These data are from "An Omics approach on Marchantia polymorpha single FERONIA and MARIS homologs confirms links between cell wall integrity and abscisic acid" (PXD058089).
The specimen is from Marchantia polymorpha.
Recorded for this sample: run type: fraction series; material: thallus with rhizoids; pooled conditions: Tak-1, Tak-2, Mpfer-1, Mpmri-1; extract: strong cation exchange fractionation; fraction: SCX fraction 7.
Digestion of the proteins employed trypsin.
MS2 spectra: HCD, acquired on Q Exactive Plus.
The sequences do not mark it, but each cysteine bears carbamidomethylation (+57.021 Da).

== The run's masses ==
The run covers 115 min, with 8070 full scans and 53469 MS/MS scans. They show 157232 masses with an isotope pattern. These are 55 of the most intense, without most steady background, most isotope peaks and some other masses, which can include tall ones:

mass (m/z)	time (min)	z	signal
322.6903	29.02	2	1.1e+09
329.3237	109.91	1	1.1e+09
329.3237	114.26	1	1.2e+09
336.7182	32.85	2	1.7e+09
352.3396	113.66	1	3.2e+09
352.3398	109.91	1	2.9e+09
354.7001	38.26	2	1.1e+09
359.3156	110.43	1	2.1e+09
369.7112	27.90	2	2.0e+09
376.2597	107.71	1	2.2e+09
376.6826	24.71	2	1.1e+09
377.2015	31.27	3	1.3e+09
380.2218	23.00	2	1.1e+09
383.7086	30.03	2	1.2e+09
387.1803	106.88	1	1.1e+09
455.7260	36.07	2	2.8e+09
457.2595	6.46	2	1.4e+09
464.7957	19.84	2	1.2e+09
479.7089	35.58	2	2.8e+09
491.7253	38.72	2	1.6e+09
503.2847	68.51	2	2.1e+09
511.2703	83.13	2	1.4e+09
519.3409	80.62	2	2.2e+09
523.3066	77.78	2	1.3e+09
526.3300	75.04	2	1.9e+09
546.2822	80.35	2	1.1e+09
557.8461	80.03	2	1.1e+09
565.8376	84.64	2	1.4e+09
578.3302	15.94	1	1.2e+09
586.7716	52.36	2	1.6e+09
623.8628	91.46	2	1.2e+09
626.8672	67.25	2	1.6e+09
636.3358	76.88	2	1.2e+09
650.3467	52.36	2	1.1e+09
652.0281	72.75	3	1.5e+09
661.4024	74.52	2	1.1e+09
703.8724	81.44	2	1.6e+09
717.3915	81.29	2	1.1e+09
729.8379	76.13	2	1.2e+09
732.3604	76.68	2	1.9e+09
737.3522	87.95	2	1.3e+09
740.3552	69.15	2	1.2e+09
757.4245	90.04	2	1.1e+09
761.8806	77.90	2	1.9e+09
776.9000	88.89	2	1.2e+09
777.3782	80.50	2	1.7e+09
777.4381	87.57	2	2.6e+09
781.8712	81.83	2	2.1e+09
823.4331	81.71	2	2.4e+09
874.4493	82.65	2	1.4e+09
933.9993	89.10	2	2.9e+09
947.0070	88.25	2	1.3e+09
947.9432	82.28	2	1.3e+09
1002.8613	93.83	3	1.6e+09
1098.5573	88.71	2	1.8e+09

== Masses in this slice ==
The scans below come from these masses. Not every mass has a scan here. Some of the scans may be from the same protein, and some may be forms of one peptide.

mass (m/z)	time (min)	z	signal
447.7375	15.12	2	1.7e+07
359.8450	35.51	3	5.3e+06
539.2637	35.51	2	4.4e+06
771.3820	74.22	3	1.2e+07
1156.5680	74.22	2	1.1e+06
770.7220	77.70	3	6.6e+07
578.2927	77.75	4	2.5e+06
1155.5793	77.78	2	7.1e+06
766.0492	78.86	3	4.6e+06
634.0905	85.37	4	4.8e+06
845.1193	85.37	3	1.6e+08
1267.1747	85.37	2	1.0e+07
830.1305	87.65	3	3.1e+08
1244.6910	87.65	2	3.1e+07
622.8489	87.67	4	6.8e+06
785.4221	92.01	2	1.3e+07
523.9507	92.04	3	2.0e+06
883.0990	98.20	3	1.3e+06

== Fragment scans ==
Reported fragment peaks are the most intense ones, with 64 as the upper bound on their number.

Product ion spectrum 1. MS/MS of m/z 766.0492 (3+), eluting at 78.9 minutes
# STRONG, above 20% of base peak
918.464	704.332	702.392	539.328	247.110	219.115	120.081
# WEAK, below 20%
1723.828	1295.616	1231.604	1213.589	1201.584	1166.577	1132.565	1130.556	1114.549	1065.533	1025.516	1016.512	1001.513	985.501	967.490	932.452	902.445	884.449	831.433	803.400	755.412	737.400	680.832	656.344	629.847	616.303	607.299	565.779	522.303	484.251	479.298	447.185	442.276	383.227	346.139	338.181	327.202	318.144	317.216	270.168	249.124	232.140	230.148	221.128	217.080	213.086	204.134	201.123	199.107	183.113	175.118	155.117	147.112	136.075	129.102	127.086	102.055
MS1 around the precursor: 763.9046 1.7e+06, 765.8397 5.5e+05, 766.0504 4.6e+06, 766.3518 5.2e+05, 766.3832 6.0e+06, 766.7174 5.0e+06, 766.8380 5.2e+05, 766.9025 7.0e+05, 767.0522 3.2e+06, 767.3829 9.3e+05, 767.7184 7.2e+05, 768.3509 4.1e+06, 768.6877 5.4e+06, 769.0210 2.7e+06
Peak annotations:
mz,ion
102.055,Imm-E
120.081,Imm-F
136.075,Imm-Y
175.118,y1
183.113,b2-CH4SO
199.107,int PT
201.123,int TV
217.080,int SE
219.115,a2
221.128,int TF-CO
230.148,int TK
232.140,y2
247.110,b2
249.124,int TF
270.168,y5^2
327.202,int PTK
442.276,y4
522.303,y5-NH3
539.328,y5
565.779,b10^2
607.299,b11-H2O^2
616.303,b11^2
656.344,int PTKPMT
680.832,b12-H2O^2
702.392,y6
737.400,b7-CH4SO
831.433,y7
902.445,b8
918.464,y8
1001.513,b9
1016.512,y18-H2O^2
1025.516,y18^2
1065.533,y9
1130.556,b10
1166.577,y10
1213.589,b11-H2O
1231.604,b11
1295.616,y11
1723.828,y15
Rank 1: M(ox)VPTKPMTVETFSEYPPLGR
Match confidence: very high, 99%
Protein: a variant or close relative of isoleucine--tRNA ligase (AXG93_4689s1280, A0A176WLX9)

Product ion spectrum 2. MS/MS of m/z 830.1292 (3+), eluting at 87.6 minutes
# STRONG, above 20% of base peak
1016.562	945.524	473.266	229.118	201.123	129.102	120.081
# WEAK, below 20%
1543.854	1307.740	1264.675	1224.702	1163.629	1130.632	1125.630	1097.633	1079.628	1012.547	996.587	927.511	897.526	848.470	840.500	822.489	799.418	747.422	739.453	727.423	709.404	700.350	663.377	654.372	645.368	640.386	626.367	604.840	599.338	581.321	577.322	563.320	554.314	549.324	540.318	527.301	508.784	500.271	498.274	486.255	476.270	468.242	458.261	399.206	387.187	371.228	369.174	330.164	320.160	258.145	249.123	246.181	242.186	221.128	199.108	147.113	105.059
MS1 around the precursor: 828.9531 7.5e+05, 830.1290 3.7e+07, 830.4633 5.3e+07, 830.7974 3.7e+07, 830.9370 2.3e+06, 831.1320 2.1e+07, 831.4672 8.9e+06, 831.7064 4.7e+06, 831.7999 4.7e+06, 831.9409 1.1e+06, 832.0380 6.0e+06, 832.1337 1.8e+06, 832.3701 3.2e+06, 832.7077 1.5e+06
Peak annotations:
mz,ion
120.081,Imm-F
129.102,y1-H2O
147.113,y1
199.108,int PT
201.123,a2
221.128,int TF-CO
229.118,b2
242.186,int IK
246.181,y2
249.123,int TF
258.145,int TGV
320.160,int TFA
330.164,b3
369.174,b4-H2O
371.228,int TGVI
387.187,b4
399.206,int PGML
458.261,y4-H2O
468.242,b5-H2O
473.266,y9^2
476.270,y4
486.255,b5
498.274,int PGMLV
500.271,y10-NH3^2
508.784,y10^2
554.314,b11-H2O^2
563.320,b11^2
577.322,y5
599.338,b6
654.372,b13-H2O^2
663.377,b13^2
747.422,y7
848.470,y8
927.511,y9-H2O
945.524,y9
1012.547,b10
1016.562,y10
1097.633,a11
1125.630,b11
1130.632,y22^2
1163.629,y11
1224.702,b12
1264.675,y12
1307.740,b13-H2O
1543.854,b15
Rank 1: VETGVIKPGMLVTFAPTGLTTEVK
Match confidence: very high, 99%
Protein: a variant or close relative of isoleucine--tRNA ligase (AXG93_4689s1280, A0A176WLX9)

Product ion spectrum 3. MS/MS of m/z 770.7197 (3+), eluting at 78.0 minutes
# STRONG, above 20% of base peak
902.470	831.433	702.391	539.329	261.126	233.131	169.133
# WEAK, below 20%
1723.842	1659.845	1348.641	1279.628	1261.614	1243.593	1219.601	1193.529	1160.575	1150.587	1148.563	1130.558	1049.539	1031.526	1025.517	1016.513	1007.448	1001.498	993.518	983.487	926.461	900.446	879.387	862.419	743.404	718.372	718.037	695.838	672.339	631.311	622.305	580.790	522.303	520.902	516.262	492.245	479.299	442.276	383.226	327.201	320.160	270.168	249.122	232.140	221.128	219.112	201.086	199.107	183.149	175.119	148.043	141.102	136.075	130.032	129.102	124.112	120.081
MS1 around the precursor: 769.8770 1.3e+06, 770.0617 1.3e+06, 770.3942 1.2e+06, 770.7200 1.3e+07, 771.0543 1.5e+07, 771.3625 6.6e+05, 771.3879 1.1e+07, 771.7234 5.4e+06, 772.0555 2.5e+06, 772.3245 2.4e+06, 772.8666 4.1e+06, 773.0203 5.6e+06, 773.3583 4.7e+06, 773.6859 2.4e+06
Peak annotations:
mz,ion
120.081,Imm-F
136.075,Imm-Y
175.119,y1
199.107,int PT
201.086,int AE
219.112,int FA
221.128,int TF-CO
232.140,y2
233.131,a2
249.122,int TF
261.126,b2
270.168,y5^2
320.160,int TFA
327.201,int PTK
442.276,y4
516.262,b9^2
522.303,y5-NH3
539.329,y5
580.790,b10^2
622.305,b11-H2O^2
631.311,b11^2
672.339,int PTKPM(ox)T
695.838,b12-H2O^2
702.391,y6
831.433,y7
862.419,y15^2
902.470,y8
926.461,y16^2
993.518,y18-CH4SO^2
1016.513,y18-H2O^2
1025.517,y18^2
1031.526,b9
1049.539,y9
1150.587,y10
1160.575,b10
1243.593,b11-H2O
1261.614,b11
1279.628,y11
1723.842,y15
Rank 1: M(ox)IPTKPM(ox)TVETFAEYPPLGR
Match confidence: very high, 99%
Protein: a variant or close relative of isoleucine--tRNA ligase (AXG93_4689s1280, A0A176WLX9)

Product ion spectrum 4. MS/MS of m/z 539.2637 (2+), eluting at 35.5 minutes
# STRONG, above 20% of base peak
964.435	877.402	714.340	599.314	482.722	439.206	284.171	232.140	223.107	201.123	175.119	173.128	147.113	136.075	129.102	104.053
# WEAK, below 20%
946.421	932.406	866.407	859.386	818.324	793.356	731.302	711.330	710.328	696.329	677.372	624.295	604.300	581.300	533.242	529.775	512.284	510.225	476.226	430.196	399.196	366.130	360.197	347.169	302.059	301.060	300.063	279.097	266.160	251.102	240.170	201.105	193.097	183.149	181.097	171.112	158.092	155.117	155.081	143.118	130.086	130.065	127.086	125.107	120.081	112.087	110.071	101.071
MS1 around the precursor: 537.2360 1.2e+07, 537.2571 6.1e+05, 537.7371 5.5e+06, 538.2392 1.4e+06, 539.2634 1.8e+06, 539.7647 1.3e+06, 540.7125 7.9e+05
Peak annotations:
mz,ion
110.071,Imm-H
129.102,y1-H2O
130.086,y1-NH3
136.075,Imm-Y
147.113,y1
173.128,a2
201.123,b2
223.107,int SY-CO
251.102,int SY
266.160,y2-H2O
279.097,int YD
284.171,y2
366.130,int SYD
399.196,y3
430.196,y7-H2O^2
439.206,y7^2
482.722,y8^2
512.284,y4
581.300,y5-H2O
599.314,y5
696.329,y6-H2O
714.340,y6
859.386,y7-H2O
877.402,y7
946.421,y8-H2O
964.435,y8
Rank 1: LSYDSLDHK
Match confidence: very high, 99%
Protein: Uncharacterized protein (AXG93_402s1420, A0A176WCB6)

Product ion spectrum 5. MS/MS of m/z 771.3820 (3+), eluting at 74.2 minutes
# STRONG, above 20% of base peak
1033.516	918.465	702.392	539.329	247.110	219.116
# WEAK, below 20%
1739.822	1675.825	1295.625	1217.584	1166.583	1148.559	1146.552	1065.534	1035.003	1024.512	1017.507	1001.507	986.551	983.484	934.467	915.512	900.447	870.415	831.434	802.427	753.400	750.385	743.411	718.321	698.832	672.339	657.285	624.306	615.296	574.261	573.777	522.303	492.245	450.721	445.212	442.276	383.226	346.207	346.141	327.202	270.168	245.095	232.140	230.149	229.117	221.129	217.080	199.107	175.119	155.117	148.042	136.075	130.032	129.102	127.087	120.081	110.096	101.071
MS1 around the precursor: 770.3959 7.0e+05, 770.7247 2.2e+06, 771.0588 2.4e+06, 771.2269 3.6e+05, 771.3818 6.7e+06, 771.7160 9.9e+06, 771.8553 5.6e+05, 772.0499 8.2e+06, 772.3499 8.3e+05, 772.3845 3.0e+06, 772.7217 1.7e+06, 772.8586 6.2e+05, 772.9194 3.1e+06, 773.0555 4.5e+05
Relative to scan 1, this peptide measures about 16.00 Da heavier. The peaks in common include that scan's y5, y5^2, y6, y7, y8, y9, y10 and y11. Moved by the same mass, divided by the ion's charge: that scan's b9 to 1017.507, b10 to 1146.552, b10^2 to 573.777, b11^2 to 624.306, y15 to 1739.822.
Peak annotations:
mz,ion
120.081,Imm-F
136.075,Imm-Y
175.119,y1
199.107,int PT
217.080,int SE
219.116,a2
229.117,int VE
230.149,int TK
232.140,y2
245.095,int PM(ox)
247.110,b2
270.168,y5^2
327.202,int PTK
346.141,int PM(ox)T
442.276,y4
445.212,b4
450.721,b8-H2O^2
522.303,y5-NH3
539.329,y5
573.777,b10^2
615.296,b11-H2O^2
624.306,b11^2
672.339,int PTKPM(ox)T
702.392,y6
753.400,b7-CH4SO
831.434,y7
870.415,y15^2
918.465,y8
934.467,y16^2
1017.507,b9
1024.512,y18-H2O^2
1033.516,y18^2
1065.534,y9
1146.552,b10
1166.583,y10
1295.625,y11
1675.825,y15-CH4SO
1739.822,y15
Rank 1: M(ox)VPTKPM(ox)TVETFSEYPPLGR
Match confidence: very high, 99%
Protein: a variant or close relative of isoleucine--tRNA ligase (AXG93_4689s1280, A0A176WLX9)

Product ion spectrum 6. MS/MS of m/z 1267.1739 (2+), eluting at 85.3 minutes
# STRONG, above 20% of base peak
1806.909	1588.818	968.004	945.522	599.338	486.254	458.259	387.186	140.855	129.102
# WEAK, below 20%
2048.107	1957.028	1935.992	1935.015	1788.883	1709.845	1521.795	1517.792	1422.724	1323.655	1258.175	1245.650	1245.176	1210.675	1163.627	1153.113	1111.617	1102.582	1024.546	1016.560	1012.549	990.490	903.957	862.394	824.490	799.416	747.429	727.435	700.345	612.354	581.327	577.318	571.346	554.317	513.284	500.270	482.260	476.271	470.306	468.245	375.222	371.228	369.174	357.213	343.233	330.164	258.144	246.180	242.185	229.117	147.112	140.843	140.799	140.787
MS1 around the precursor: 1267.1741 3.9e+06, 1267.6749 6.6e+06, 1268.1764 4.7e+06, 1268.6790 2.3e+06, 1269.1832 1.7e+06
Peak annotations:
mz,ion
129.102,y1-H2O
147.112,y1
229.117,b2
242.185,int IK
246.180,y2
258.144,int TGV
330.164,b3
357.213,y3-H2O
369.174,b4-H2O
371.228,int TGVI
375.222,y3
387.186,b4
458.259,y4-H2O
468.245,b5-H2O
476.271,y4
486.254,b5
571.346,a6
577.318,y5
581.327,b6-H2O
599.338,b6
727.435,b7
747.429,y7
824.490,b8
903.957,y17^2
945.522,y9
968.004,y18^2
1012.549,b10
1016.560,y10
1024.546,y19^2
1102.582,y21^2
1111.617,b11
1153.113,y22^2
1163.627,y11
1210.675,b12
1258.175,prec-H2O^2
1323.655,y12
1422.724,y13
1517.792,b14
1521.795,y14
1588.818,b15
1709.845,y16
1788.883,y17-H2O
1806.909,y17
1935.015,y18
1957.028,b19
Rank 1: VETGVIKPGMVVCFAPTGLTTEVK
Match confidence: very high, 99%
Protein: a variant or close relative of isoleucine--tRNA ligase (AXG93_4689s1280, A0A176WLX9)

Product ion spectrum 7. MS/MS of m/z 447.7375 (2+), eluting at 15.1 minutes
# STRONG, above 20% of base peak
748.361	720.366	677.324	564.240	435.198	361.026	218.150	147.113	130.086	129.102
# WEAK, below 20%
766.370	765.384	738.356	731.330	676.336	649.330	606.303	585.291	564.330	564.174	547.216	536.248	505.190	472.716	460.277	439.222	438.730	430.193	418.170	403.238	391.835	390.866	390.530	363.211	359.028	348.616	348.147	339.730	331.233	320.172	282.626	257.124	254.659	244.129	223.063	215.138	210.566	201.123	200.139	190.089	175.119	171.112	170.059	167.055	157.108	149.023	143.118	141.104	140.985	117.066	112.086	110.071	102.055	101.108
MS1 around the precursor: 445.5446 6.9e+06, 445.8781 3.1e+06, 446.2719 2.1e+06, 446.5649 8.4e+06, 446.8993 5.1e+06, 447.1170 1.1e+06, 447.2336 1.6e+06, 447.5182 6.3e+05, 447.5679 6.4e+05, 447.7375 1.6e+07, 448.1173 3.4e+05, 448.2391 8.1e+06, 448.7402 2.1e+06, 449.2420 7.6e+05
Peak annotations:
mz,ion
101.108,Imm-K
102.055,Imm-E
112.086,Imm-R-NH3
129.102,y1-H2O
130.086,y1-NH3
147.113,y1
200.139,y2-H2O
201.123,y2-NH3
218.150,y2
282.626,b4^2
320.172,b2
331.233,y3
418.170,b3-NH3
435.198,b3
438.730,prec-H2O^2
439.222,prec-NH3^2
460.277,y4
536.248,a4
547.216,b4-NH3
564.240,b4
649.330,a5
677.324,b5
720.366,a6
731.330,b6-NH3
748.361,b6
Rank 1: RYDEIAK
Match confidence: very high, 99%
Protein: a variant or close relative of isoleucine--tRNA ligase (AXG93_4689s1280, A0A176WLX9)

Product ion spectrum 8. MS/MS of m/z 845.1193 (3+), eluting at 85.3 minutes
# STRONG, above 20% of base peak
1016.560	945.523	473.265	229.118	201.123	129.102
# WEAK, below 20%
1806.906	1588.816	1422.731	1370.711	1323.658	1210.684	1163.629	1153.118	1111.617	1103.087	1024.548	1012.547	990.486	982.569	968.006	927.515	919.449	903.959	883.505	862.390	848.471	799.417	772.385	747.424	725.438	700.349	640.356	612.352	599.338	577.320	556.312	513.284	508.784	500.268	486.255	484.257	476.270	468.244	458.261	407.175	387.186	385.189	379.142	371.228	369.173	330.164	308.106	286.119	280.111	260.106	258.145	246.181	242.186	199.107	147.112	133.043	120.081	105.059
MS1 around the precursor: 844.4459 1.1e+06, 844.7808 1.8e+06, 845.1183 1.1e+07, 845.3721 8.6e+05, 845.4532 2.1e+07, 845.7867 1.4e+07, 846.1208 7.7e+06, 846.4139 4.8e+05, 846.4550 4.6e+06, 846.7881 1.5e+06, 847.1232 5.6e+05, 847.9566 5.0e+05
The same neutral mass as scan 6, at another charge and at about the same time. The peaks in common include that scan's y11, y12, y13, y17, y17^2, y18^2, y19^2 and y22^2.
Peak annotations:
mz,ion
120.081,Imm-F
129.102,y1-H2O
133.043,Imm-C(cam)
147.112,y1
199.107,int PT
201.123,a2
229.118,b2
242.186,int IK
246.181,y2
258.145,int TGV
260.106,int VC
280.111,int CF-CO
286.119,int PGM
308.106,int CF
330.164,b3
369.173,b4-H2O
371.228,int TGVI
379.142,int CFA
385.189,int PGMV
387.186,b4
407.175,int VCF
458.261,y4-H2O
468.244,b5-H2O
473.265,y9^2
476.270,y4
484.257,int PGMVV
486.255,b5
500.268,y10-NH3^2
508.784,y10^2
556.312,b11^2
577.320,y5
599.338,b6
747.424,y7
848.471,y8
903.959,y17^2
927.515,y9-H2O
945.523,y9
968.006,y18^2
1012.547,b10
1016.560,y10
1024.548,y19^2
1111.617,b11
1153.118,y22^2
1163.629,y11
1210.684,b12
1323.658,y12
1370.711,b13
1422.731,y13
1588.816,b15
1806.906,y17
Rank 1: VETGVIKPGMVVCFAPTGLTTEVK
Match confidence: very high, 99%
Protein: a variant or close relative of isoleucine--tRNA ligase (AXG93_4689s1280, A0A176WLX9)

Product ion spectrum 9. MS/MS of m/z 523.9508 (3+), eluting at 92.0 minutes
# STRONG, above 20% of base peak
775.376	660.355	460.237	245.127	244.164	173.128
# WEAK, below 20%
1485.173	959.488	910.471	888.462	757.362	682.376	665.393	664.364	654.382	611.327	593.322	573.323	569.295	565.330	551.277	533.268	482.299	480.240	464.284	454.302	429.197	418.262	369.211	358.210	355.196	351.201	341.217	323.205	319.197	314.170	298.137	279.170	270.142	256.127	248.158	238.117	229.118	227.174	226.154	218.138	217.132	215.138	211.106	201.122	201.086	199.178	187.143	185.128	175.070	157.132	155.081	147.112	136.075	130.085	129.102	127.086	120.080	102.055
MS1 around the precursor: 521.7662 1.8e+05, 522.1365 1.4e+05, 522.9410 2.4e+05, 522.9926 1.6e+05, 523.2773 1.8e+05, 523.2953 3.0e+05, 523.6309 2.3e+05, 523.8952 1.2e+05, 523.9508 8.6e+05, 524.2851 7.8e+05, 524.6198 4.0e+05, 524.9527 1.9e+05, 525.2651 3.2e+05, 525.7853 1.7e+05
Peak annotations:
mz,ion
102.055,Imm-E
127.086,a2
129.102,y1-H2O
130.085,y1-NH3
147.112,y1
155.081,b2
157.132,int AL-CO
173.128,int SI-CO
185.128,int AL
187.143,int TL-CO
199.178,int LL-CO
201.086,int EA
201.122,int SI
215.138,int TL
226.154,y2-H2O
227.174,int LL
229.118,int LD
238.117,b3-H2O
244.164,y2
256.127,b3
314.170,int LEA
341.217,a4
351.201,b4-H2O
355.196,y3-H2O
369.211,b4
429.197,int EALD
454.302,a5
460.237,y4
464.284,b5-H2O
482.299,b5
573.323,y5
593.322,b6-H2O
611.327,b6
654.382,a7
660.355,y6
664.364,b7-H2O
682.376,b7
757.362,y7-H2O
775.376,y7
888.462,y8
910.471,b9
959.488,y9
Rank 1: GPTLLEALDSISEPK
Match confidence: very high, 99%
Protein: a variant or close relative of isoleucine--tRNA ligase (AXG93_4689s1280, A0A176WLX9)

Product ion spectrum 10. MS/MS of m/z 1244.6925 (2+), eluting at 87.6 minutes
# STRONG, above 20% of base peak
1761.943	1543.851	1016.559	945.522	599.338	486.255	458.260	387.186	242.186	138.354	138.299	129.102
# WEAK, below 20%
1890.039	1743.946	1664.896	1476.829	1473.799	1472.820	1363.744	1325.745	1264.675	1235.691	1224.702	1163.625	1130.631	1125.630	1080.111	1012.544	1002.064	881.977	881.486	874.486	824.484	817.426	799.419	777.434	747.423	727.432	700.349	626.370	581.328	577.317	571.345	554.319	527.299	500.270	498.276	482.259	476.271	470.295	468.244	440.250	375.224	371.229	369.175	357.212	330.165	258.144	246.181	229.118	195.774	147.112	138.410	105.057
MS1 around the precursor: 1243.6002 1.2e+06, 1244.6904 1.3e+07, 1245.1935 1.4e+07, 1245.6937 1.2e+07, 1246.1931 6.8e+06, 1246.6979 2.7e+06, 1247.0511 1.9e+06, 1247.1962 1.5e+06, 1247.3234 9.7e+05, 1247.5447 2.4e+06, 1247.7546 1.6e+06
The same neutral mass as scan 2, at another charge and at about the same time. Recurring here: scan 2's y4, y5, y7, y9, y10, y11, y12 and y22^2.
Peak annotations:
mz,ion
129.102,y1-H2O
147.112,y1
229.118,b2
242.186,int IK
246.181,y2
258.144,int TGV
330.165,b3
357.212,y3-H2O
369.175,b4-H2O
371.229,int TGVI
375.224,y3
387.186,b4
458.260,y4-H2O
468.244,b5-H2O
476.271,y4
486.255,b5
498.276,int PGMLV
571.345,a6
577.317,y5
581.328,b6-H2O
599.338,b6
727.432,b7
747.423,y7
824.484,b8
945.522,y9
1002.064,y19^2
1012.544,b10
1016.559,y10
1080.111,y21^2
1125.630,b11
1130.631,y22^2
1163.625,y11
1224.702,b12
1235.691,prec-H2O^2
1264.675,y12
1325.745,b13
1363.744,y13
1472.820,b14
1476.829,y14
1543.851,b15
1664.896,y16
1761.943,y17
1890.039,y18
Rank 1: VETGVIKPGMLVTFAPTGLTTEVK
Match confidence: very high, 99%
Protein: a variant or close relative of isoleucine--tRNA ligase (AXG93_4689s1280, A0A176WLX9)

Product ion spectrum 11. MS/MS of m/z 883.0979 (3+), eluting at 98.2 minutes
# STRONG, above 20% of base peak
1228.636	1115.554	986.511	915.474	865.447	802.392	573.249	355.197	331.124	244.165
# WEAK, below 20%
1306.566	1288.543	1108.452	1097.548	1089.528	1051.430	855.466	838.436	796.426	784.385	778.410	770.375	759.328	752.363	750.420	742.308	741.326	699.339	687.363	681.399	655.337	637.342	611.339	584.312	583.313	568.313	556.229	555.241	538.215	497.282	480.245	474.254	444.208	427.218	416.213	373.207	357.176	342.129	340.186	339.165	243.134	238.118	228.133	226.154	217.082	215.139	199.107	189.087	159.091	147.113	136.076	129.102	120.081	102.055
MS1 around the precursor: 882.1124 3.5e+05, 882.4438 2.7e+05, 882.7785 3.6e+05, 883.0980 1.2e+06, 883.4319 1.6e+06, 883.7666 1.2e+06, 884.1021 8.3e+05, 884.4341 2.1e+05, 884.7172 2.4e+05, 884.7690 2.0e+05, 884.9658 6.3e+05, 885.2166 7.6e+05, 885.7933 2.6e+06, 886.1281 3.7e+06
Peak annotations:
mz,ion
102.055,Imm-E
129.102,y1-H2O
136.076,Imm-Y
147.113,y1
159.091,Imm-W
189.087,a2
199.107,int PT
215.139,int TL
217.082,b2
226.154,y2-H2O
228.133,int NL
243.134,int LE
244.165,y2
331.124,b3
339.165,int ENL-H2O
355.197,y3-H2O
357.176,int ENL
373.207,y3
416.213,a4
427.218,int VTEP
444.208,b4
474.254,y4
555.241,b5-H2O
556.229,b5-NH3
573.249,b5
687.363,y6
742.308,b6-NH3
759.328,b6
784.385,y7-H2O
802.392,y7
915.474,y8
986.511,y9
1051.430,b8
1097.548,y10-H2O
1108.452,b9
1115.554,y10
1228.636,y11
1288.543,b11-H2O
1306.566,b11
Rank 1: SENLEWYEGPTLLEALDNVTEPK
Match confidence: very high, 99%
Protein: a variant or close relative of isoleucine--tRNA ligase (AXG93_4689s1280, A0A176WLX9)

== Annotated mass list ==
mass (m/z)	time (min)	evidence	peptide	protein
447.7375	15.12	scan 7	RYDEIAK	a variant or close relative of isoleucine--tRNA ligase (A0A176WLX9)
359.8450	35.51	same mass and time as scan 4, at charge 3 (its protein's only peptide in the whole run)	LSYDSLDHK	Uncharacterized protein (A0A176WCB6) (rests on one peptide)
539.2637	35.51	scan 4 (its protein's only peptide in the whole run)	LSYDSLDHK	Uncharacterized protein (A0A176WCB6) (rests on one peptide)
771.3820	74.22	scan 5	M(ox)VPTKPM(ox)TVETFSEYPPLGR	a variant or close relative of isoleucine--tRNA ligase (A0A176WLX9)
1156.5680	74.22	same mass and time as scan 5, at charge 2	M(ox)VPTKPM(ox)TVETFSEYPPLGR	a variant or close relative of isoleucine--tRNA ligase (A0A176WLX9)
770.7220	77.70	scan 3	M(ox)IPTKPM(ox)TVETFAEYPPLGR	a variant or close relative of isoleucine--tRNA ligase (A0A176WLX9)
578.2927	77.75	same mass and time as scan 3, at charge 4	M(ox)IPTKPM(ox)TVETFAEYPPLGR	a variant or close relative of isoleucine--tRNA ligase (A0A176WLX9)
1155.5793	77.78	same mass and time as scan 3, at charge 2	M(ox)IPTKPM(ox)TVETFAEYPPLGR	a variant or close relative of isoleucine--tRNA ligase (A0A176WLX9)
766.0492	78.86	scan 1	M(ox)VPTKPMTVETFSEYPPLGR	a variant or close relative of isoleucine--tRNA ligase (A0A176WLX9)
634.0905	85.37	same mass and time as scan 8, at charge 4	VETGVIKPGMVVCFAPTGLTTEVK	a variant or close relative of isoleucine--tRNA ligase (A0A176WLX9)
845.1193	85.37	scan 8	VETGVIKPGMVVCFAPTGLTTEVK	a variant or close relative of isoleucine--tRNA ligase (A0A176WLX9)
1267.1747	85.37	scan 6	VETGVIKPGMVVCFAPTGLTTEVK	a variant or close relative of isoleucine--tRNA ligase (A0A176WLX9)
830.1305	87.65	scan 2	VETGVIKPGMLVTFAPTGLTTEVK	a variant or close relative of isoleucine--tRNA ligase (A0A176WLX9)
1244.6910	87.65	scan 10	VETGVIKPGMLVTFAPTGLTTEVK	a variant or close relative of isoleucine--tRNA ligase (A0A176WLX9)
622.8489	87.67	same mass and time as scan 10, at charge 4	VETGVIKPGMLVTFAPTGLTTEVK	a variant or close relative of isoleucine--tRNA ligase (A0A176WLX9)
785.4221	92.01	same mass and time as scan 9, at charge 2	GPTLLEALDSISEPK	a variant or close relative of isoleucine--tRNA ligase (A0A176WLX9)
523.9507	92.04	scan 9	GPTLLEALDSISEPK	a variant or close relative of isoleucine--tRNA ligase (A0A176WLX9)
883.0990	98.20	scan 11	SENLEWYEGPTLLEALDNVTEPK	a variant or close relative of isoleucine--tRNA ligase (A0A176WLX9)

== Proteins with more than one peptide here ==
- Scans 1, 2, 3, 5, 6, 7, 8, 9, 10 and 11: 7 peptides of isoleucine--tRNA ligase (AXG93_4689s1280, A0A176WLX9) or of its close relatives.